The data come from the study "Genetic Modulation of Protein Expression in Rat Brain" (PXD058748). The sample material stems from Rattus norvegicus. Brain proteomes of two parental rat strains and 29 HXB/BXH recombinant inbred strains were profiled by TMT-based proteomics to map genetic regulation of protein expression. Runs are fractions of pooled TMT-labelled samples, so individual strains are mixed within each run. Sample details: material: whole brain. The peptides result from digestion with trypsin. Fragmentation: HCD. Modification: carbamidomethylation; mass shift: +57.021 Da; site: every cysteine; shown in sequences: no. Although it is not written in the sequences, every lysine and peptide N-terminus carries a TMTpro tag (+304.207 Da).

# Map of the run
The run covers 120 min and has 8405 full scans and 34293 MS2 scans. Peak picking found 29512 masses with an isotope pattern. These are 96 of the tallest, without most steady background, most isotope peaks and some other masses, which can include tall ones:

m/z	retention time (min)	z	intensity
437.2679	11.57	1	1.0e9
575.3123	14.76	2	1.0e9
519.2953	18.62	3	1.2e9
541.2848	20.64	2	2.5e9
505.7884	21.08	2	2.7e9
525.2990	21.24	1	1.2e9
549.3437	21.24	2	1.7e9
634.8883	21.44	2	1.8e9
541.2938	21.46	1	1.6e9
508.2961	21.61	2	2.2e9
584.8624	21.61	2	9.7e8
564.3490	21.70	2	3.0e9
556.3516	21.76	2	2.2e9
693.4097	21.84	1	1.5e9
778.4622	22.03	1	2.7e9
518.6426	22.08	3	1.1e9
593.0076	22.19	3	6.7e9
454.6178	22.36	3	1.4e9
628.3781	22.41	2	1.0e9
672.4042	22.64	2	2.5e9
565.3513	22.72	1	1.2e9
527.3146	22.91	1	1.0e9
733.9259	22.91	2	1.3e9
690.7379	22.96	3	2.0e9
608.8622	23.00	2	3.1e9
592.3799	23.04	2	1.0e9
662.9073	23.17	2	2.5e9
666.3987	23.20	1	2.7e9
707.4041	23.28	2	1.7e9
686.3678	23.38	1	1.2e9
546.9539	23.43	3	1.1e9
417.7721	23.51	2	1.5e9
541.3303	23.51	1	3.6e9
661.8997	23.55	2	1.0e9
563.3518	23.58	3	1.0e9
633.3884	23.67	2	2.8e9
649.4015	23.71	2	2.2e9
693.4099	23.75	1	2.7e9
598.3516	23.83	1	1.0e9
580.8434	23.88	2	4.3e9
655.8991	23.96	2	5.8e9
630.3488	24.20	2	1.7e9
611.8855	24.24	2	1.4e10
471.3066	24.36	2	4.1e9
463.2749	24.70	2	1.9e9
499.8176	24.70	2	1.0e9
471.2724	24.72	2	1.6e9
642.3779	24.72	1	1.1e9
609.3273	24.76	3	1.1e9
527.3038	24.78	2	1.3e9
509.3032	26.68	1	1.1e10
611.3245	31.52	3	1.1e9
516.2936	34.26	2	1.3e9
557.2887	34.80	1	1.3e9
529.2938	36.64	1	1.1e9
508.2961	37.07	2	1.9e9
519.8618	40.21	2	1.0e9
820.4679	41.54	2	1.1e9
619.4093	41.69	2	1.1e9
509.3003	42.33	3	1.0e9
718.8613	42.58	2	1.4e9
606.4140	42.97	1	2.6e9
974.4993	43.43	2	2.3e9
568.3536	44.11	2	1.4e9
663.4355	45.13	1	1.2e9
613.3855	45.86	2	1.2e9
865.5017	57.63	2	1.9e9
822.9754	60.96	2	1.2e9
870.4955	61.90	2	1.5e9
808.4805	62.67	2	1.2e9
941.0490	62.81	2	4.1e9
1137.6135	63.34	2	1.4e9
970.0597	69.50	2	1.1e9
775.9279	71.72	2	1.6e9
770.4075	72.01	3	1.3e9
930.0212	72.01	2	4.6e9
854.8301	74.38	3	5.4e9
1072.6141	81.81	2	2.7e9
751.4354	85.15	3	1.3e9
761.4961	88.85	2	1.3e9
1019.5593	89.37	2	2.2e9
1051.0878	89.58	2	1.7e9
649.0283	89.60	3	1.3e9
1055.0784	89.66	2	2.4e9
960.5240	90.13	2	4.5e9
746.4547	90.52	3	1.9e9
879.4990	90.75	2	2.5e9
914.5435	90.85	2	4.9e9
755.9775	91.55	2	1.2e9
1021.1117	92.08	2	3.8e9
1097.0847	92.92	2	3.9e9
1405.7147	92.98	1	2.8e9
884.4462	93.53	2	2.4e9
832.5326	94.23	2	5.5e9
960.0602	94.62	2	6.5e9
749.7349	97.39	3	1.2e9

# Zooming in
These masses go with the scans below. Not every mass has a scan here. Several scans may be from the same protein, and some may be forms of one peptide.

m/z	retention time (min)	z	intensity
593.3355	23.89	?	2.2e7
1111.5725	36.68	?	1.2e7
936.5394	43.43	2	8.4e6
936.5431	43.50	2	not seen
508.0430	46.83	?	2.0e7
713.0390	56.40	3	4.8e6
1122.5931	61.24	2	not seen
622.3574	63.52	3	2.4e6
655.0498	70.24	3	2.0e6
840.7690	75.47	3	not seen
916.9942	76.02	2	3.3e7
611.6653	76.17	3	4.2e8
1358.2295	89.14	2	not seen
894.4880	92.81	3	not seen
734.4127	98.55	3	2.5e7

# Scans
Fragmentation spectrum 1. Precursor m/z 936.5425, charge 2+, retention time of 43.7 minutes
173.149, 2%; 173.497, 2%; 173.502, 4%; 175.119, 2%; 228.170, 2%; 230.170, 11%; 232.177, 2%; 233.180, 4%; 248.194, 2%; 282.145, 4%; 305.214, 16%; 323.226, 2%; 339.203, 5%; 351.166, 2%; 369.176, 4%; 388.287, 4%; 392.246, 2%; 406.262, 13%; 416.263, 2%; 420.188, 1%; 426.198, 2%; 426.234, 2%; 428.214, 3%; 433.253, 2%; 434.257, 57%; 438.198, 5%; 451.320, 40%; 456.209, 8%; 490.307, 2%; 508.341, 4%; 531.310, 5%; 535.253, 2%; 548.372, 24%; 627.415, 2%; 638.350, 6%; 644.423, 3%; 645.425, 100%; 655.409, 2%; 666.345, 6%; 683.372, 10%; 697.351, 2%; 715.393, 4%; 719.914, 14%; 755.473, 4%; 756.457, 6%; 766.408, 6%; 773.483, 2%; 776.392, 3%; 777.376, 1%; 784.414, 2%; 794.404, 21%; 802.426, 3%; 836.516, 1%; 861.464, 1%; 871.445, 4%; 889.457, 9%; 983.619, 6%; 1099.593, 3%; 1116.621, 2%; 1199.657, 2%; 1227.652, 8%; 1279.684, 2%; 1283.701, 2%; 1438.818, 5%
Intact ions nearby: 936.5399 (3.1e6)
Best candidate: EPPSSSPLQPPK
Reliability: 99%
Protein: La ribonucleoprotein 4B (Larp4b, A0A8I6AUI4)
Labelled peaks:
173.149, 2% <unassigned>; 173.497, 2% <unassigned>; 173.502, 4% <unassigned>; 175.119, 2% <unassigned>; 228.170, 2% <unassigned>; 230.170, 11% <unassigned>; 232.177, 2% <unassigned>; 233.180, 4% <unassigned>; 248.194, 2% <unassigned>; 282.145, 4% <internal-PPS>; 305.214, 16% <tag ion>; 323.226, 2% <unassigned>; 339.203, 5% <internal-PLQ>; 351.166, 2% <unassigned>; 369.176, 4% <internal-PPSS>; 388.287, 4% <unassigned>; 392.246, 2% <unassigned>; 406.262, 13% <a1>; 416.263, 2% <unassigned>; 420.188, 1% <unassigned>; 426.198, 2% <unassigned>; 426.234, 2% <internal-SPLQ>; 428.214, 3% <unassigned>; 433.253, 2% <unassigned>; 434.257, 57% <b1>; 438.198, 5% <unassigned>; 451.320, 40% <y1>; 456.209, 8% <internal-PPSSS>; 490.307, 2% <unassigned>; 508.341, 4% <unassigned>; 531.310, 5% <b2>; 535.253, 2% <unassigned>; 548.372, 24% <y2>; 627.415, 2% <y3-H2O>; 638.350, 6% <unassigned>; 644.423, 3% <unassigned>; 645.425, 100% <y3>; 655.409, 2% <unassigned>; 666.345, 6% <unassigned>; 683.372, 10% <unassigned>; 697.351, 2% <unassigned>; 715.393, 4% <b4>; 719.914, 14% <y11^2>; 755.473, 4% <y4-H2O>; 756.457, 6% <y4-NH3>; 766.408, 6% <unassigned>; 773.483, 2% <y4>; 776.392, 3% <unassigned>; 777.376, 1% <unassigned>; 784.414, 2% <b5-H2O>; 794.404, 21% <unassigned>; 802.426, 3% <b5>; 836.516, 1% <unassigned>; 861.464, 1% <a6>; 871.445, 4% <b6-H2O>; 889.457, 9% <b6>; 983.619, 6% <y6>; 1099.593, 3% <b8>; 1116.621, 2% <unassigned>; 1199.657, 2% <a9>; 1227.652, 8% <b9>; 1279.684, 2% <unassigned>; 1283.701, 2% <unassigned>; 1438.818, 5% <y11>

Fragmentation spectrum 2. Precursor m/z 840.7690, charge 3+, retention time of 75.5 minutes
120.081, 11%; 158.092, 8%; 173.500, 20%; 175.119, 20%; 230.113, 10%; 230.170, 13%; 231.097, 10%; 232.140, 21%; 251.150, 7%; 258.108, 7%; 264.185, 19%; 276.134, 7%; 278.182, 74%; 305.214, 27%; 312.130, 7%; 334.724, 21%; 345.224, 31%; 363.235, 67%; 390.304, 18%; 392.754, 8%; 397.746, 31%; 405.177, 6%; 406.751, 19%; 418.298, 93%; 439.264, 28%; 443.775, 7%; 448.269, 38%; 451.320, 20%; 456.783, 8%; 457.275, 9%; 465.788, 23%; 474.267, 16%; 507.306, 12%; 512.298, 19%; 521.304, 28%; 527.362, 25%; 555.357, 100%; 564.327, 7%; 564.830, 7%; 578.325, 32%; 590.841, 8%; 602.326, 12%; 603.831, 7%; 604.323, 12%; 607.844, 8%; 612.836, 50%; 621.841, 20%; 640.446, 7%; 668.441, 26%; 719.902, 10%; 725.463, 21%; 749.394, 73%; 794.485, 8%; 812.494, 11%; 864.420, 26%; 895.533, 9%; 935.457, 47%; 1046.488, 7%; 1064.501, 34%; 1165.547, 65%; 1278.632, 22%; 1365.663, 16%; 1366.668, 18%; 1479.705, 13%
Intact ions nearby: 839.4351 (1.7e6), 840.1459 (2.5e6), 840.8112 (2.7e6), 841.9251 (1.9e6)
Best candidate: LHLGSTQNSLTEADFQELGR
Reliability: 99%
Protein: Vacuolar protein sorting 4 homolog B (Vps4b, A0ABK0L781)
Labelled peaks:
120.081, 11% <F immonium>; 158.092, 8% <y1-NH3>; 173.500, 20% <unassigned>; 175.119, 20% <y1>; 230.113, 10% <internal-TQ>; 230.170, 13% <unassigned>; 231.097, 10% <internal-TE>; 232.140, 21% <y2>; 251.150, 7% <internal-HL>; 258.108, 7% <internal-QE>; 264.185, 19% <unassigned>; 276.134, 7% <internal-FQ>; 278.182, 74% <b2^2>; 305.214, 27% <tag ion>; 312.130, 7% <unassigned>; 334.724, 21% <b3^2>; 345.224, 31% <y3>; 363.235, 67% <b4^2>; 390.304, 18% <a1>; 392.754, 8% <unassigned>; 397.746, 31% <b5-H2O^2>; 405.177, 6% <internal-FQE>; 406.751, 19% <b5^2>; 418.298, 93% <b1>; 439.264, 28% <unassigned>; 443.775, 7% <unassigned>; 448.269, 38% <b6-H2O^2>; 451.320, 20% <unassigned>; 456.783, 8% <unassigned>; 457.275, 9% <b6^2>; 465.788, 23% <unassigned>; 474.267, 16% <y4>; 507.306, 12% <unassigned>; 512.298, 19% <b7-H2O^2>; 521.304, 28% <b7^2>; 527.362, 25% <a2>; 555.357, 100% <b2>; 564.327, 7% <unassigned>; 564.830, 7% <unassigned>; 578.325, 32% <b8^2>; 590.841, 8% <unassigned>; 602.326, 12% <y5>; 603.831, 7% <unassigned>; 604.323, 12% <unassigned>; 607.844, 8% <unassigned>; 612.836, 50% <b9-H2O^2>; 621.841, 20% <b9^2>; 640.446, 7% <a3>; 668.441, 26% <b3>; 719.902, 10% <b11-H2O^2>; 725.463, 21% <b4>; 749.394, 73% <y6>; 794.485, 8% <b5-H2O>; 812.494, 11% <b5>; 864.420, 26% <y7>; 895.533, 9% <b6-H2O>; 935.457, 47% <y8>; 1046.488, 7% <y9-H2O>; 1064.501, 34% <y9>; 1165.547, 65% <y10>; 1278.632, 22% <y11>; 1365.663, 16% <y12>; 1366.668, 18% <y12 iso1>; 1479.705, 13% <y13>

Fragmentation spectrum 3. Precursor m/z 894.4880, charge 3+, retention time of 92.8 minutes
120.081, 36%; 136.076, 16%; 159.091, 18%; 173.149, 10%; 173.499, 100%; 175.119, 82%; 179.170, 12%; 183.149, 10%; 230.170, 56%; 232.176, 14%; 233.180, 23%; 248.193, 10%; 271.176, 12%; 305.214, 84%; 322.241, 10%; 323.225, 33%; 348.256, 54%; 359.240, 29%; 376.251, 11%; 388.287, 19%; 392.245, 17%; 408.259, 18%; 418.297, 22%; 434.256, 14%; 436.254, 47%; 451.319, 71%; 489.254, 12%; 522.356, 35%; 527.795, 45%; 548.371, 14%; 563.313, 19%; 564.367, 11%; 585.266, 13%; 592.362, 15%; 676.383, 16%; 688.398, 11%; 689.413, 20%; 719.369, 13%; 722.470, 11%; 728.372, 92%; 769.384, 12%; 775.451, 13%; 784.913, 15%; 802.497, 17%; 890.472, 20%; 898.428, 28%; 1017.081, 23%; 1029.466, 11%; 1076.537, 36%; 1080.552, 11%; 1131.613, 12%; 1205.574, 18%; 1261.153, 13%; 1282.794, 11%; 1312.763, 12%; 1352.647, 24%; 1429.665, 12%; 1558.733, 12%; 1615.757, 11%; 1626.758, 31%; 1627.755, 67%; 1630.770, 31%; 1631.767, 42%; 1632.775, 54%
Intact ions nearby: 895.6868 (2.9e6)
Best candidate: LDGVLHDASQDLVYETVAK
Reliability: 99%
Protein: Kinesin-like protein (Kif9, D4A8G1)
Labelled peaks:
120.081, 36% <unassigned>; 136.076, 16% <Y immonium>; 159.091, 18% <unassigned>; 173.149, 10% <unassigned>; 173.499, 100% <unassigned>; 175.119, 82% <unassigned>; 179.170, 12% <unassigned>; 183.149, 10% <unassigned>; 230.170, 56% <unassigned>; 232.176, 14% <unassigned>; 233.180, 23% <unassigned>; 248.193, 10% <unassigned>; 271.176, 12% <unassigned>; 305.214, 84% <tag ion>; 322.241, 10% <unassigned>; 323.225, 33% <unassigned>; 348.256, 54% <unassigned>; 359.240, 29% <unassigned>; 376.251, 11% <unassigned>; 388.287, 19% <unassigned>; 392.245, 17% <unassigned>; 408.259, 18% <unassigned>; 418.297, 22% <b1>; 434.256, 14% <unassigned>; 436.254, 47% <unassigned>; 451.319, 71% <y1>; 489.254, 12% <unassigned>; 522.356, 35% <y2>; 527.795, 45% <b7^2>; 548.371, 14% <unassigned>; 563.313, 19% <b8^2>; 564.367, 11% <unassigned>; 585.266, 13% <unassigned>; 592.362, 15% <unassigned>; 676.383, 16% <unassigned>; 688.398, 11% <unassigned>; 689.413, 20% <b4>; 719.369, 13% <b11-H2O^2>; 722.470, 11% <y4>; 728.372, 92% <b11^2>; 769.384, 12% <unassigned>; 775.451, 13% <unassigned>; 784.913, 15% <b12^2>; 802.497, 17% <b5>; 890.472, 20% <unassigned>; 898.428, 28% <unassigned>; 1017.081, 23% <unassigned>; 1029.466, 11% <unassigned>; 1076.537, 36% <unassigned>; 1080.552, 11% <b17^2>; 1131.613, 12% <unassigned>; 1205.574, 18% <unassigned>; 1261.153, 13% <unassigned>; 1282.794, 11% <unassigned>; 1312.763, 12% <unassigned>; 1352.647, 24% <unassigned>; 1429.665, 12% <unassigned>; 1558.733, 12% <unassigned>; 1615.757, 11% <unassigned>; 1626.758, 31% <unassigned>; 1627.755, 67% <unassigned>; 1630.770, 31% <unassigned>; 1631.767, 42% <unassigned>; 1632.775, 54% <unassigned>

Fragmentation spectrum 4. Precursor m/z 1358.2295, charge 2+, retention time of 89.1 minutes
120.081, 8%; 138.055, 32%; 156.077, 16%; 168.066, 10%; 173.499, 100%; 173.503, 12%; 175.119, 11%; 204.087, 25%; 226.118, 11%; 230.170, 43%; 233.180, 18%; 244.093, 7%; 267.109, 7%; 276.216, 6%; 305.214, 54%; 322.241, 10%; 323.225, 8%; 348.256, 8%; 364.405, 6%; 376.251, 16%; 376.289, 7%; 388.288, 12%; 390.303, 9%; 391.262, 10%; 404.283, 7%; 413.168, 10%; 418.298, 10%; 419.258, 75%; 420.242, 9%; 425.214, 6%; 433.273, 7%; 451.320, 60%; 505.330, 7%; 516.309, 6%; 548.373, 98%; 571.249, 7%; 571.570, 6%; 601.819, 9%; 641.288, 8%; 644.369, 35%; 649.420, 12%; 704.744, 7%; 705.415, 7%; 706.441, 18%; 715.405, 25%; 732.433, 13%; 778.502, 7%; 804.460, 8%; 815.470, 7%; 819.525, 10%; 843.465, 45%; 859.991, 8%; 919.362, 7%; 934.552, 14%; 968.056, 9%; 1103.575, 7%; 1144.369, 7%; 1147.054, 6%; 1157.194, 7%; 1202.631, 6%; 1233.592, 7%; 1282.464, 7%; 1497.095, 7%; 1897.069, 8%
Best candidate: NPQAQPGEEWLQVDLGTPK
Reliability: 99%
Protein: Neuropilin-2 (Nrp2, O35276)
Labelled peaks:
120.081, 8% <unassigned>; 138.055, 32% <unassigned>; 156.077, 16% <unassigned>; 168.066, 10% <unassigned>; 173.499, 100% <unassigned>; 173.503, 12% <unassigned>; 175.119, 11% <unassigned>; 204.087, 25% <unassigned>; 226.118, 11% <unassigned>; 230.170, 43% <unassigned>; 233.180, 18% <unassigned>; 244.093, 7% <unassigned>; 267.109, 7% <unassigned>; 276.216, 6% <unassigned>; 305.214, 54% <tag ion>; 322.241, 10% <unassigned>; 323.225, 8% <unassigned>; 348.256, 8% <unassigned>; 364.405, 6% <unassigned>; 376.251, 16% <unassigned>; 376.289, 7% <unassigned>; 388.288, 12% <unassigned>; 390.303, 9% <unassigned>; 391.262, 10% <a1>; 404.283, 7% <unassigned>; 413.168, 10% <internal-PGEE>; 418.298, 10% <unassigned>; 419.258, 75% <b1>; 420.242, 9% <unassigned>; 425.214, 6% <internal-PQAQ>; 433.273, 7% <unassigned>; 451.320, 60% <y1>; 505.330, 7% <unassigned>; 516.309, 6% <b2>; 548.373, 98% <y2>; 571.249, 7% <unassigned>; 571.570, 6% <unassigned>; 601.819, 9% <unassigned>; 641.288, 8% <unassigned>; 644.369, 35% <b3>; 649.420, 12% <y3>; 704.744, 7% <unassigned>; 705.415, 7% <unassigned>; 706.441, 18% <y4>; 715.405, 25% <b4>; 732.433, 13% <unassigned>; 778.502, 7% <unassigned>; 804.460, 8% <unassigned>; 815.470, 7% <a5>; 819.525, 10% <y5>; 843.465, 45% <b5>; 859.991, 8% <unassigned>; 919.362, 7% <unassigned>; 934.552, 14% <y6>; 968.056, 9% <unassigned>; 1103.575, 7% <unassigned>; 1144.369, 7% <unassigned>; 1147.054, 6% <unassigned>; 1157.194, 7% <unassigned>; 1202.631, 6% <unassigned>; 1233.592, 7% <unassigned>; 1282.464, 7% <unassigned>; 1497.095, 7% <unassigned>; 1897.069, 8% <unassigned>

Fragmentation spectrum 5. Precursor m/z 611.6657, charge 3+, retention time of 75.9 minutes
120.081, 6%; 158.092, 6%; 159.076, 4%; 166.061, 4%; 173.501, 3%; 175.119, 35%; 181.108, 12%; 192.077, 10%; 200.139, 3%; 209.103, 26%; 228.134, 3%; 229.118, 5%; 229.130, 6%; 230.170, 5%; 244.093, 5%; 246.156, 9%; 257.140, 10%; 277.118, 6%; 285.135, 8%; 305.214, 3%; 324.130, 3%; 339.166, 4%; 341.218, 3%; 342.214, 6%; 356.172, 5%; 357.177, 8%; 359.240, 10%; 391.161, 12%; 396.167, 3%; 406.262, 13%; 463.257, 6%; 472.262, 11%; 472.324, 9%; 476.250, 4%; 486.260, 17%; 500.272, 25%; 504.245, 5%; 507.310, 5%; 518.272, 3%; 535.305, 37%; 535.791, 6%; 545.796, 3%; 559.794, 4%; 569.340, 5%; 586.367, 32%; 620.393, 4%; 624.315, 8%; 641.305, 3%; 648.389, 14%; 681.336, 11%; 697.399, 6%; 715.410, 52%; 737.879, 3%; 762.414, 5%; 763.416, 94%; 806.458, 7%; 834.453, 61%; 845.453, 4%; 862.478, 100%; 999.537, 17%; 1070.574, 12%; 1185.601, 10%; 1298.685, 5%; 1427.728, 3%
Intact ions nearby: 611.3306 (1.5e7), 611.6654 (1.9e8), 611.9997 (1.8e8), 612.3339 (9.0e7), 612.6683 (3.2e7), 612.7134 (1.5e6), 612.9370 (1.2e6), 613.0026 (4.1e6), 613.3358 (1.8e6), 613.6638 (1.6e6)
Best candidate: TELDAHFENLLAR
Reliability: 99%
Protein: Endophilin-B2 (Sh3glb2, Q5PPJ9)
Labelled peaks:
120.081, 6% <F immonium>; 158.092, 6% <y1-NH3>; 159.076, 4% <unassigned>; 166.061, 4% <unassigned>; 173.501, 3% <unassigned>; 175.119, 35% <y1>; 181.108, 12% <internal-AH-CO>; 192.077, 10% <unassigned>; 200.139, 3% <internal-NL-CO>; 209.103, 26% <internal-AH>; 228.134, 3% <internal-NL>; 229.118, 5% <internal-LD>; 229.130, 6% <y2-NH3>; 230.170, 5% <unassigned>; 244.093, 5% <internal-EN>; 246.156, 9% <y2>; 257.140, 10% <internal-HF-CO>; 277.118, 6% <internal-FE>; 285.135, 8% <internal-HF>; 305.214, 3% <tag ion>; 324.130, 3% <internal-DAH>; 339.166, 4% <internal-ENL-H2O>; 341.218, 3% <internal-NLL>; 342.214, 6% <y3-NH3>; 356.172, 5% <internal-AHF>; 357.177, 8% <internal-ENL>; 359.240, 10% <y3>; 391.161, 12% <internal-FEN>; 396.167, 3% <unassigned>; 406.262, 13% <b1>; 463.257, 6% <unassigned>; 472.262, 11% <unassigned>; 472.324, 9% <y4>; 476.250, 4% <unassigned>; 486.260, 17% <b6^2>; 500.272, 25% <y8^2>; 504.245, 5% <internal-FENL>; 507.310, 5% <a2>; 518.272, 3% <unassigned>; 535.305, 37% <b2>; 535.791, 6% <y9^2>; 545.796, 3% <unassigned>; 559.794, 4% <b7^2>; 569.340, 5% <y5-NH3>; 586.367, 32% <y5>; 620.393, 4% <a3>; 624.315, 8% <b8^2>; 641.305, 3% <unassigned>; 648.389, 14% <b3>; 681.336, 11% <b9^2>; 697.399, 6% <y6-H2O>; 715.410, 52% <y6>; 737.879, 3% <b10^2>; 762.414, 5% <unassigned>; 763.416, 94% <b4>; 806.458, 7% <a5>; 834.453, 61% <b5>; 845.453, 4% <y7-NH3>; 862.478, 100% <y7>; 999.537, 17% <y8>; 1070.574, 12% <y9>; 1185.601, 10% <y10>; 1298.685, 5% <y11>; 1427.728, 3% <y12>

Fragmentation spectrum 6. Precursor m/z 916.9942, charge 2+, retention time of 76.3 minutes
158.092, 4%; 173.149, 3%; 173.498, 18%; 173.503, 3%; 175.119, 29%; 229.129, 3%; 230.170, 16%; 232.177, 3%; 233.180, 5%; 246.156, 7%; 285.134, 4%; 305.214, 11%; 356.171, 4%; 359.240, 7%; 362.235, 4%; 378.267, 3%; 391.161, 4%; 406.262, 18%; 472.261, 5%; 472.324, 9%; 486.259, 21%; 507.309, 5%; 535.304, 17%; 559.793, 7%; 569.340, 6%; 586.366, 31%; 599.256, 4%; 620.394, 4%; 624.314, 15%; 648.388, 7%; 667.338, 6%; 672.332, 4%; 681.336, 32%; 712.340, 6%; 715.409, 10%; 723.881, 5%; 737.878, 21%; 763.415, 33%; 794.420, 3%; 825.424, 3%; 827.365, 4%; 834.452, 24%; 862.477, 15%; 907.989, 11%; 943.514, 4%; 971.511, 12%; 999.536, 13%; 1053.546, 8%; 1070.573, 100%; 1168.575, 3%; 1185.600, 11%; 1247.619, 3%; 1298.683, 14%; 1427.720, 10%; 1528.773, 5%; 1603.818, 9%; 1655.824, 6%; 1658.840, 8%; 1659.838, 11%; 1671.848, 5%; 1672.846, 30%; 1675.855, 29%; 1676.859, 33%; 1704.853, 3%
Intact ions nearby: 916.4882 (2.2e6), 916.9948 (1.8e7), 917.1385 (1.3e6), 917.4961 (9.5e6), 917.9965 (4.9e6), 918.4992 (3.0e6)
The same neutral mass as scan 5, at another charge and at about the same time. The peaks in common include scan 5's y5, y6, y7, y8, y9, y10, y11 and y12.
Best candidate: TELDAHFENLLAR
Reliability: 99%
Protein: Endophilin-B2 (Sh3glb2, Q5PPJ9)
Labelled peaks:
158.092, 4% <y1-NH3>; 173.149, 3% <unassigned>; 173.498, 18% <unassigned>; 173.503, 3% <unassigned>; 175.119, 29% <y1>; 229.129, 3% <y2-NH3>; 230.170, 16% <unassigned>; 232.177, 3% <unassigned>; 233.180, 5% <unassigned>; 246.156, 7% <y2>; 285.134, 4% <internal-HF>; 305.214, 11% <tag ion>; 356.171, 4% <internal-AHF>; 359.240, 7% <y3>; 362.235, 4% <unassigned>; 378.267, 3% <a1>; 391.161, 4% <internal-FEN>; 406.262, 18% <b1>; 472.261, 5% <unassigned>; 472.324, 9% <y4>; 486.259, 21% <b6^2>; 507.309, 5% <a2>; 535.304, 17% <b2>; 559.793, 7% <b7^2>; 569.340, 6% <y5-NH3>; 586.366, 31% <y5>; 599.256, 4% <unassigned>; 620.394, 4% <a3>; 624.314, 15% <b8^2>; 648.388, 7% <b3>; 667.338, 6% <unassigned>; 672.332, 4% <b9-H2O^2>; 681.336, 32% <b9^2>; 712.340, 6% <unassigned>; 715.409, 10% <y6>; 723.881, 5% <unassigned>; 737.878, 21% <b10^2>; 763.415, 33% <b4>; 794.420, 3% <b11^2>; 825.424, 3% <unassigned>; 827.365, 4% <unassigned>; 834.452, 24% <b5>; 862.477, 15% <y7>; 907.989, 11% <precursor-H2O^2>; 943.514, 4% <a6>; 971.511, 12% <b6>; 999.536, 13% <y8>; 1053.546, 8% <y9-NH3>; 1070.573, 100% <y9>; 1168.575, 3% <y10-NH3>; 1185.600, 11% <y10>; 1247.619, 3% <b8>; 1298.683, 14% <y11>; 1427.720, 10% <y12>; 1528.773, 5% <unassigned>; 1603.818, 9% <unassigned>; 1655.824, 6% <unassigned>; 1658.840, 8% <unassigned>; 1659.838, 11% <unassigned>; 1671.848, 5% <unassigned>; 1672.846, 30% <unassigned>; 1675.855, 29% <unassigned>; 1676.859, 33% <unassigned>; 1704.853, 3% <unassigned>

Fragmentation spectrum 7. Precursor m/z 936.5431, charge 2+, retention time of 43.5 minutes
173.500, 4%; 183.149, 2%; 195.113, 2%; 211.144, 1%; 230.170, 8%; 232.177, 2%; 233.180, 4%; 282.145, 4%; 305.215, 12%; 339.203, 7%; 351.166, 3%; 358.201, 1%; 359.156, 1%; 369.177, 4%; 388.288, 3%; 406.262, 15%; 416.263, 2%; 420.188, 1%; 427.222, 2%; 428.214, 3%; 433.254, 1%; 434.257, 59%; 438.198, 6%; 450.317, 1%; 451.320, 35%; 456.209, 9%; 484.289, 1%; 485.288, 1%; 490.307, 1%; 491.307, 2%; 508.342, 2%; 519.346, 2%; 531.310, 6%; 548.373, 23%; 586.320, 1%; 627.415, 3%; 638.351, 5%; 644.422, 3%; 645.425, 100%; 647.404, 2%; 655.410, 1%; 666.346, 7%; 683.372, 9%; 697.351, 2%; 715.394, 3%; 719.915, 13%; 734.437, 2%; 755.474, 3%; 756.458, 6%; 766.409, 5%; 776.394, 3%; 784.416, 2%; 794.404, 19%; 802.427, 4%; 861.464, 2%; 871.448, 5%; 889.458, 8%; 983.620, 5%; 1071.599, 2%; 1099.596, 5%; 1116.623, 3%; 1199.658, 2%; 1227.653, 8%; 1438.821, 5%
Same precursor as scan 1 and at about the same time. Recurring here: that scan's b8, b9, y1, y2, y3, y6, y11 and y11^2.
Best candidate: EPPSSSPLQPPK
Reliability: 99%
Protein: La ribonucleoprotein 4B (Larp4b, A0A8I6AUI4)
Labelled peaks:
173.500, 4% <unassigned>; 183.149, 2% <internal-PL-CO>; 195.113, 2% <internal-PP>; 211.144, 1% <internal-PL>; 230.170, 8% <unassigned>; 232.177, 2% <unassigned>; 233.180, 4% <unassigned>; 282.145, 4% <internal-PPS>; 305.215, 12% <tag ion>; 339.203, 7% <internal-PLQ>; 351.166, 3% <unassigned>; 358.201, 1% <unassigned>; 359.156, 1% <internal-PSSS>; 369.177, 4% <internal-PPSS>; 388.288, 3% <unassigned>; 406.262, 15% <a1>; 416.263, 2% <unassigned>; 420.188, 1% <unassigned>; 427.222, 2% <unassigned>; 428.214, 3% <unassigned>; 433.254, 1% <unassigned>; 434.257, 59% <b1>; 438.198, 6% <unassigned>; 450.317, 1% <unassigned>; 451.320, 35% <y1>; 456.209, 9% <internal-PPSSS>; 484.289, 1% <unassigned>; 485.288, 1% <unassigned>; 490.307, 1% <unassigned>; 491.307, 2% <unassigned>; 508.342, 2% <unassigned>; 519.346, 2% <unassigned>; 531.310, 6% <b2>; 548.373, 23% <y2>; 586.320, 1% <unassigned>; 627.415, 3% <y3-H2O>; 638.351, 5% <unassigned>; 644.422, 3% <unassigned>; 645.425, 100% <y3>; 647.404, 2% <unassigned>; 655.410, 1% <unassigned>; 666.346, 7% <unassigned>; 683.372, 9% <unassigned>; 697.351, 2% <unassigned>; 715.394, 3% <b4>; 719.915, 13% <y11^2>; 734.437, 2% <unassigned>; 755.474, 3% <y4-H2O>; 756.458, 6% <y4-NH3>; 766.409, 5% <unassigned>; 776.394, 3% <unassigned>; 784.416, 2% <b5-H2O>; 794.404, 19% <unassigned>; 802.427, 4% <b5>; 861.464, 2% <a6>; 871.448, 5% <b6-H2O>; 889.458, 8% <b6>; 983.620, 5% <y6>; 1071.599, 2% <a8>; 1099.596, 5% <b8>; 1116.623, 3% <unassigned>; 1199.658, 2% <a9>; 1227.653, 8% <b9>; 1438.821, 5% <y11>

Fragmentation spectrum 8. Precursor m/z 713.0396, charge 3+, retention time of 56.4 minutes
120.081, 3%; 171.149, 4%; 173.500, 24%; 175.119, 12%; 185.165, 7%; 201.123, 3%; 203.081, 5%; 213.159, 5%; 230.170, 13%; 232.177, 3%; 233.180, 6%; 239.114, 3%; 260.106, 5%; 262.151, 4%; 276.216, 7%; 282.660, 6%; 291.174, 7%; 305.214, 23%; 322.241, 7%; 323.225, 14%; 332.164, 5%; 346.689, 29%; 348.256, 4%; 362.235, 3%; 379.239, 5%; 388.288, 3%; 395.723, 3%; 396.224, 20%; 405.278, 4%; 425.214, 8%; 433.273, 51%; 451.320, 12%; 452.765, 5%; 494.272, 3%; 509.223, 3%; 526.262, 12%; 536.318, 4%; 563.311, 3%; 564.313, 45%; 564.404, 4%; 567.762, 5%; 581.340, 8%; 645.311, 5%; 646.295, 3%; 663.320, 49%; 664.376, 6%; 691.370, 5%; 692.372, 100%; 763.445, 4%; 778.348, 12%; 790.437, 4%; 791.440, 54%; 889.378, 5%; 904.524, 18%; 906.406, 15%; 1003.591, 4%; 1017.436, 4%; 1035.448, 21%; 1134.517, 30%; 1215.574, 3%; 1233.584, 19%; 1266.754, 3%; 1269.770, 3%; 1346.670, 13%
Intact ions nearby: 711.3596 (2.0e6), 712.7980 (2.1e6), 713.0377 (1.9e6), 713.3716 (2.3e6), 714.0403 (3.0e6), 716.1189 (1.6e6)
Best candidate: GAMQVLVVEQDHTYSR
Reliability: 99%
Protein: FAD-dependent oxidoreductase domain-containing protein 1 (Foxred1, A6JYJ8)
Labelled peaks:
120.081, 3% <unassigned>; 171.149, 4% <unassigned>; 173.500, 24% <unassigned>; 175.119, 12% <y1>; 185.165, 7% <internal-VL-CO>; 201.123, 3% <unassigned>; 203.081, 5% <unassigned>; 213.159, 5% <internal-VL>; 230.170, 13% <unassigned>; 232.177, 3% <unassigned>; 233.180, 6% <unassigned>; 239.114, 3% <internal-HT>; 260.106, 5% <internal-MQ>; 262.151, 4% <y2>; 276.216, 7% <unassigned>; 282.660, 6% <unassigned>; 291.174, 7% <unassigned>; 305.214, 23% <tag ion>; 322.241, 7% <unassigned>; 323.225, 14% <unassigned>; 332.164, 5% <y5^2>; 346.689, 29% <unassigned>; 348.256, 4% <unassigned>; 362.235, 3% <b1>; 379.239, 5% <unassigned>; 388.288, 3% <unassigned>; 395.723, 3% <unassigned>; 396.224, 20% <unassigned>; 405.278, 4% <a2>; 425.214, 8% <y3>; 433.273, 51% <b2>; 451.320, 12% <unassigned>; 452.765, 5% <unassigned>; 494.272, 3% <unassigned>; 509.223, 3% <y8-H2O^2>; 526.262, 12% <y4>; 536.318, 4% <a3>; 563.311, 3% <unassigned>; 564.313, 45% <b3>; 564.404, 4% <unassigned>; 567.762, 5% <y9^2>; 581.340, 8% <unassigned>; 645.311, 5% <y5-H2O>; 646.295, 3% <y5-NH3>; 663.320, 49% <y5>; 664.376, 6% <a4>; 691.370, 5% <unassigned>; 692.372, 100% <b4>; 763.445, 4% <a5>; 778.348, 12% <y6>; 790.437, 4% <unassigned>; 791.440, 54% <b5>; 889.378, 5% <y7-NH3>; 904.524, 18% <b6>; 906.406, 15% <y7>; 1003.591, 4% <b7>; 1017.436, 4% <y8-H2O>; 1035.448, 21% <y8>; 1134.517, 30% <y9>; 1215.574, 3% <y10-H2O>; 1233.584, 19% <y10>; 1266.754, 3% <unassigned>; 1269.770, 3% <unassigned>; 1346.670, 13% <y11>

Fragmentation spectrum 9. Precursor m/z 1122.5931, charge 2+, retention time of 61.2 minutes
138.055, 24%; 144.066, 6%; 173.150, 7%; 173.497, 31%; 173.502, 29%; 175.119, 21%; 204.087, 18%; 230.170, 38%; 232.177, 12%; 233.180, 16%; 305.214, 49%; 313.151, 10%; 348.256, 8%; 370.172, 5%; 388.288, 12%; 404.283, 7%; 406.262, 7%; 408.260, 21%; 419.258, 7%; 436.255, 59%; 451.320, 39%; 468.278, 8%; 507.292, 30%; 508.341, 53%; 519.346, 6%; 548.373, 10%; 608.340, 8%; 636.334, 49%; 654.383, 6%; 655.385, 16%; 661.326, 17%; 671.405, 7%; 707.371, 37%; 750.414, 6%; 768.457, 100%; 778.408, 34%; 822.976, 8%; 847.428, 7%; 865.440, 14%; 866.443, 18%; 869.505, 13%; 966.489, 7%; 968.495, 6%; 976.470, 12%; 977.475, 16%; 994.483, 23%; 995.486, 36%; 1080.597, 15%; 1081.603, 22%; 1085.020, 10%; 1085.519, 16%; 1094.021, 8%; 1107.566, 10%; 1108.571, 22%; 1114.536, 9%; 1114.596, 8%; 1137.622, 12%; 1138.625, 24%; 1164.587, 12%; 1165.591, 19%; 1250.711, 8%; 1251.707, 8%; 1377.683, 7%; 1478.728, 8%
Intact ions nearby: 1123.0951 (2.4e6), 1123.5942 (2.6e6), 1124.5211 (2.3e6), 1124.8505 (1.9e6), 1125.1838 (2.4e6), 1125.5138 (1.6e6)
Best candidate: MAEAASELGPNTPYGK
Reliability: 99%
Protein: Endophilin-B2 (Sh3glb2, Q5PPJ9)
Labelled peaks:
138.055, 24% <unassigned>; 144.066, 6% <unassigned>; 173.150, 7% <unassigned>; 173.497, 31% <unassigned>; 173.502, 29% <unassigned>; 175.119, 21% <unassigned>; 204.087, 18% <unassigned>; 230.170, 38% <unassigned>; 232.177, 12% <unassigned>; 233.180, 16% <unassigned>; 305.214, 49% <tag ion>; 313.151, 10% <internal-PNT>; 348.256, 8% <unassigned>; 370.172, 5% <internal-GPNT>; 388.288, 12% <unassigned>; 404.283, 7% <unassigned>; 406.262, 7% <unassigned>; 408.260, 21% <a1>; 419.258, 7% <unassigned>; 436.255, 59% <b1>; 451.320, 39% <y1>; 468.278, 8% <unassigned>; 507.292, 30% <b2>; 508.341, 53% <y2>; 519.346, 6% <unassigned>; 548.373, 10% <unassigned>; 608.340, 8% <a3>; 636.334, 49% <b3>; 654.383, 6% <y3-NH3>; 655.385, 16% <unassigned>; 661.326, 17% <unassigned>; 671.405, 7% <y3>; 707.371, 37% <b4>; 750.414, 6% <a5>; 768.457, 100% <y4>; 778.408, 34% <b5>; 822.976, 8% <unassigned>; 847.428, 7% <b6-H2O>; 865.440, 14% <b6>; 866.443, 18% <unassigned>; 869.505, 13% <y5>; 966.489, 7% <a7>; 968.495, 6% <unassigned>; 976.470, 12% <b7-H2O>; 977.475, 16% <unassigned>; 994.483, 23% <b7>; 995.486, 36% <unassigned>; 1080.597, 15% <y7>; 1081.603, 22% <unassigned>; 1085.020, 10% <unassigned>; 1085.519, 16% <unassigned>; 1094.021, 8% <unassigned>; 1107.566, 10% <b8>; 1108.571, 22% <unassigned>; 1114.536, 9% <unassigned>; 1114.596, 8% <unassigned>; 1137.622, 12% <y8>; 1138.625, 24% <unassigned>; 1164.587, 12% <b9>; 1165.591, 19% <unassigned>; 1250.711, 8% <y9>; 1251.707, 8% <y9 iso1>; 1377.683, 7% <unassigned>; 1478.728, 8% <unassigned>

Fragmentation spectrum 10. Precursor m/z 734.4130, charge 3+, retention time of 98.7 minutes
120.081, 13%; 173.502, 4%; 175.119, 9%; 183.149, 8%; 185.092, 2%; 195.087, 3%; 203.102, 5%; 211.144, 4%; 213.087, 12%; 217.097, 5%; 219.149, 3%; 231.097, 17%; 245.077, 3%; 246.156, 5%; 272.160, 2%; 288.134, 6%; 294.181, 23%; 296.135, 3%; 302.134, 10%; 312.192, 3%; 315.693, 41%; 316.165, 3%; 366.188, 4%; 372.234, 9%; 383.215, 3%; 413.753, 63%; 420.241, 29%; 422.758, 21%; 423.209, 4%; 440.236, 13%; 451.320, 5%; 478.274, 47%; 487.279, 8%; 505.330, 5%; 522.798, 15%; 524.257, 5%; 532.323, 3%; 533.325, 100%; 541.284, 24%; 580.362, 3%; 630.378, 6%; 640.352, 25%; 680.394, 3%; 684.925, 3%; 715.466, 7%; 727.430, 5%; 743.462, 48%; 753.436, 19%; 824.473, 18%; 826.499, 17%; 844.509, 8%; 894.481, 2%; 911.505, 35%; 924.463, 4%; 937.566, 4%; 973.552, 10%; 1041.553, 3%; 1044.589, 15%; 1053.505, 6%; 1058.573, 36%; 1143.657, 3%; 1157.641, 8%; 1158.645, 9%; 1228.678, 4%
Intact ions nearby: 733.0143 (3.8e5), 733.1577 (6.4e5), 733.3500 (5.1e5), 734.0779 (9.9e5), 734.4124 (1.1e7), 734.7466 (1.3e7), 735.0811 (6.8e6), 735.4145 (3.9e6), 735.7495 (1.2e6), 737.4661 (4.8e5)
Best candidate: DLPITEAVFSALVTGHAR
Reliability: 99%
Protein: Leucine-rich PPR motif-containing protein, mitochondrial (Lrpprc, Q5SGE0)
Labelled peaks:
120.081, 13% <F immonium>; 173.502, 4% <unassigned>; 175.119, 9% <y1>; 183.149, 8% <internal-LP-CO>; 185.092, 2% <unassigned>; 195.087, 3% <internal-GH>; 203.102, 5% <internal-TE-CO>; 211.144, 4% <internal-LP>; 213.087, 12% <internal-TE-H2O>; 217.097, 5% <unassigned>; 219.149, 3% <unassigned>; 231.097, 17% <internal-TE>; 245.077, 3% <unassigned>; 246.156, 5% <y2>; 272.160, 2% <internal-SAL>; 288.134, 6% <unassigned>; 294.181, 23% <internal-PIT-H2O>; 296.135, 3% <internal-TGH>; 302.134, 10% <internal-TEA>; 312.192, 3% <internal-PIT>; 315.693, 41% <unassigned>; 316.165, 3% <unassigned>; 366.188, 4% <y3-NH3>; 372.234, 9% <unassigned>; 383.215, 3% <y3>; 413.753, 63% <unassigned>; 420.241, 29% <b1>; 422.758, 21% <unassigned>; 423.209, 4% <y4-NH3>; 440.236, 13% <y4>; 451.320, 5% <unassigned>; 478.274, 47% <unassigned>; 487.279, 8% <unassigned>; 505.330, 5% <a2>; 522.798, 15% <unassigned>; 524.257, 5% <y5-NH3>; 532.323, 3% <unassigned>; 533.325, 100% <b2>; 541.284, 24% <y5>; 580.362, 3% <unassigned>; 630.378, 6% <b3>; 640.352, 25% <y6>; 680.394, 3% <unassigned>; 684.925, 3% <unassigned>; 715.466, 7% <a4>; 727.430, 5% <unassigned>; 743.462, 48% <b4>; 753.436, 19% <y7>; 824.473, 18% <y8>; 826.499, 17% <b5-H2O>; 844.509, 8% <b5>; 894.481, 2% <y9-NH3>; 911.505, 35% <y9>; 924.463, 4% <unassigned>; 937.566, 4% <unassigned>; 973.552, 10% <b6>; 1041.553, 3% <y10-NH3>; 1044.589, 15% <b7>; 1053.505, 6% <unassigned>; 1058.573, 36% <y10>; 1143.657, 3% <b8>; 1157.641, 8% <y11>; 1158.645, 9% <y11 iso1>; 1228.678, 4% <y12>

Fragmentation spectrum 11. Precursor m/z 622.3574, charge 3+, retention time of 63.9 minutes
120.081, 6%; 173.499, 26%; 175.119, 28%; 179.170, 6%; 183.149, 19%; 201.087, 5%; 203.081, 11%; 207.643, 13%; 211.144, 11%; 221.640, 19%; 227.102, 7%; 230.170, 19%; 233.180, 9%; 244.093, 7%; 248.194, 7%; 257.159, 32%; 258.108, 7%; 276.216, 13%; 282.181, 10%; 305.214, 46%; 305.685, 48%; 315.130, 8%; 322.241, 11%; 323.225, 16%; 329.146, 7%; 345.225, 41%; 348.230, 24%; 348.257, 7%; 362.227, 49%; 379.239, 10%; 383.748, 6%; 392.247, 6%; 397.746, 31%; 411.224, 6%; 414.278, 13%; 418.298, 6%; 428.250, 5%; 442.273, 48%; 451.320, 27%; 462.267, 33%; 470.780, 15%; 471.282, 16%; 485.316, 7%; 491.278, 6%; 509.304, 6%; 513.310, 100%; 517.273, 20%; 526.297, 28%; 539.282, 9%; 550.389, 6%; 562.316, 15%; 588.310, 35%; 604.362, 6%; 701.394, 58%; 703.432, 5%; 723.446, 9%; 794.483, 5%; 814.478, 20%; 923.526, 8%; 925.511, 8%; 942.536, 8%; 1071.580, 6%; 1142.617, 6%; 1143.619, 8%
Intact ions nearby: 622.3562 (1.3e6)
Best candidate: HAPLAEQILAGDAVR
Reliability: 99%
Protein: Bystin (Bysl, Q80WL2)
Labelled peaks:
120.081, 6% <unassigned>; 173.499, 26% <unassigned>; 175.119, 28% <y1>; 179.170, 6% <unassigned>; 183.149, 19% <internal-PL-CO>; 201.087, 5% <internal-AE>; 203.081, 11% <unassigned>; 207.643, 13% <unassigned>; 211.144, 11% <internal-PL>; 221.640, 19% <b1^2>; 227.102, 7% <unassigned>; 230.170, 19% <unassigned>; 233.180, 9% <unassigned>; 244.093, 7% <internal-AGD>; 248.194, 7% <unassigned>; 257.159, 32% <b2^2>; 258.108, 7% <internal-EQ>; 276.216, 13% <unassigned>; 282.181, 10% <internal-APL>; 305.214, 46% <tag ion>; 305.685, 48% <b3^2>; 315.130, 8% <internal-AGDA>; 322.241, 11% <unassigned>; 323.225, 16% <unassigned>; 329.146, 7% <internal-AEQ>; 345.225, 41% <y3>; 348.230, 24% <unassigned>; 348.257, 7% <unassigned>; 362.227, 49% <b4^2>; 379.239, 10% <unassigned>; 383.748, 6% <unassigned>; 392.247, 6% <unassigned>; 397.746, 31% <b5^2>; 411.224, 6% <internal-PLAE>; 414.278, 13% <a1>; 418.298, 6% <unassigned>; 428.250, 5% <unassigned>; 442.273, 48% <b1>; 451.320, 27% <unassigned>; 462.267, 33% <b6^2>; 470.780, 15% <unassigned>; 471.282, 16% <unassigned>; 485.316, 7% <a2>; 491.278, 6% <unassigned>; 509.304, 6% <unassigned>; 513.310, 100% <b2>; 517.273, 20% <y5>; 526.297, 28% <b7^2>; 539.282, 9% <internal-PLAEQ>; 550.389, 6% <unassigned>; 562.316, 15% <unassigned>; 588.310, 35% <y6>; 604.362, 6% <unassigned>; 701.394, 58% <y7>; 703.432, 5% <unassigned>; 723.446, 9% <b4>; 794.483, 5% <b5>; 814.478, 20% <y8>; 923.526, 8% <b6>; 925.511, 8% <y9-NH3>; 942.536, 8% <y9>; 1071.580, 6% <y10>; 1142.617, 6% <y11>; 1143.619, 8% <y11 iso1>

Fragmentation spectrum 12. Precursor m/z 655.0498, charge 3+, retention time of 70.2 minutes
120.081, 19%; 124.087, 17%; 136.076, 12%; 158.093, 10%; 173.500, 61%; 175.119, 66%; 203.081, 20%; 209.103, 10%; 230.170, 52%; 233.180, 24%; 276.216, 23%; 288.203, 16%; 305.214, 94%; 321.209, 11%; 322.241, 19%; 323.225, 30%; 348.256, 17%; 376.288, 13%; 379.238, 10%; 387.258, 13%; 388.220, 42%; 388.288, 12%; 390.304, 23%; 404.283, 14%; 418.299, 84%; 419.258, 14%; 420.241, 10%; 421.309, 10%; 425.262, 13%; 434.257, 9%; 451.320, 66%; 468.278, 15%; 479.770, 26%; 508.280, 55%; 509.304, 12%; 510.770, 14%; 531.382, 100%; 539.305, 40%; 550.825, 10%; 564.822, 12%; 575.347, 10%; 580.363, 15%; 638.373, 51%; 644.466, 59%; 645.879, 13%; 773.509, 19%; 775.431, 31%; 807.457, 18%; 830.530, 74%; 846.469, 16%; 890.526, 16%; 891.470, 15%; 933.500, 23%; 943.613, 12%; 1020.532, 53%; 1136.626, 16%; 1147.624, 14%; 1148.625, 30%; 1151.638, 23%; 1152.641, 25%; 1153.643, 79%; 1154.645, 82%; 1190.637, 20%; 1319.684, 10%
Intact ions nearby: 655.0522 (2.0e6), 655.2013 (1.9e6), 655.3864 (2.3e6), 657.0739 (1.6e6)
Best candidate: LLLEGISSAHVNHLR
Reliability: 99%
Protein: Endophilin-B2 (Sh3glb2, Q5PPJ9)
Labelled peaks:
120.081, 19% <unassigned>; 124.087, 17% <unassigned>; 136.076, 12% <unassigned>; 158.093, 10% <y1-NH3>; 173.500, 61% <unassigned>; 175.119, 66% <y1>; 203.081, 20% <unassigned>; 209.103, 10% <internal-AH>; 230.170, 52% <unassigned>; 233.180, 24% <unassigned>; 276.216, 23% <unassigned>; 288.203, 16% <y2>; 305.214, 94% <tag ion>; 321.209, 11% <unassigned>; 322.241, 19% <unassigned>; 323.225, 30% <unassigned>; 348.256, 17% <unassigned>; 376.288, 13% <unassigned>; 379.238, 10% <unassigned>; 387.258, 13% <unassigned>; 388.220, 42% <y6^2>; 388.288, 12% <unassigned>; 390.304, 23% <a1>; 404.283, 14% <unassigned>; 418.299, 84% <b1>; 419.258, 14% <unassigned>; 420.241, 10% <unassigned>; 421.309, 10% <unassigned>; 425.262, 13% <y3>; 434.257, 9% <unassigned>; 451.320, 66% <unassigned>; 468.278, 15% <unassigned>; 479.770, 26% <unassigned>; 508.280, 55% <unassigned>; 509.304, 12% <unassigned>; 510.770, 14% <y9^2>; 531.382, 100% <b2>; 539.305, 40% <y4>; 550.825, 10% <unassigned>; 564.822, 12% <unassigned>; 575.347, 10% <unassigned>; 580.363, 15% <unassigned>; 638.373, 51% <y5>; 644.466, 59% <b3>; 645.879, 13% <unassigned>; 773.509, 19% <b4>; 775.431, 31% <y6>; 807.457, 18% <unassigned>; 830.530, 74% <b5>; 846.469, 16% <y7>; 890.526, 16% <unassigned>; 891.470, 15% <unassigned>; 933.500, 23% <y8>; 943.613, 12% <b6>; 1020.532, 53% <y9>; 1136.626, 16% <unassigned>; 1147.624, 14% <unassigned>; 1148.625, 30% <unassigned>; 1151.638, 23% <unassigned>; 1152.641, 25% <unassigned>; 1153.643, 79% <unassigned>; 1154.645, 82% <unassigned>; 1190.637, 20% <y11>; 1319.684, 10% <y12>

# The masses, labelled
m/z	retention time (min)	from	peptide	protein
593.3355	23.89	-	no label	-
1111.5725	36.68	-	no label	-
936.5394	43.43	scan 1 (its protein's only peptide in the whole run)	EPPSSSPLQPPK	Larp4b (rests on one peptide)
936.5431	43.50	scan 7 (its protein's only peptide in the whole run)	EPPSSSPLQPPK	Larp4b (rests on one peptide)
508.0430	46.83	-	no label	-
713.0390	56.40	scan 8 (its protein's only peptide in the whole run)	GAMQVLVVEQDHTYSR	Foxred1 (rests on one peptide)
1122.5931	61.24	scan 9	MAEAASELGPNTPYGK	Sh3glb2
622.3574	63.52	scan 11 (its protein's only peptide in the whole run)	HAPLAEQILAGDAVR	Bysl (rests on one peptide)
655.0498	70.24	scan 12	LLLEGISSAHVNHLR	Sh3glb2
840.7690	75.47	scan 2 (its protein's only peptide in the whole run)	LHLGSTQNSLTEADFQELGR	Vps4b (rests on one peptide)
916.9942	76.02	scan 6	TELDAHFENLLAR	Sh3glb2
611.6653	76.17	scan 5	TELDAHFENLLAR	Sh3glb2
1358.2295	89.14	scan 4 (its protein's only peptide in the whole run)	NPQAQPGEEWLQVDLGTPK	Nrp2 (rests on one peptide)
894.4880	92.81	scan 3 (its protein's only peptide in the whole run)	LDGVLHDASQDLVYETVAK	Kif9 (rests on one peptide)
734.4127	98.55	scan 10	DLPITEAVFSALVTGHAR	Lrpprc

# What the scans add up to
- Scans 5, 6, 9 and 12: 3 peptides of Endophilin-B2 (Sh3glb2, Q5PPJ9). These scans cover residues 33-45, 98-113 and 241-255 of its 404 residues.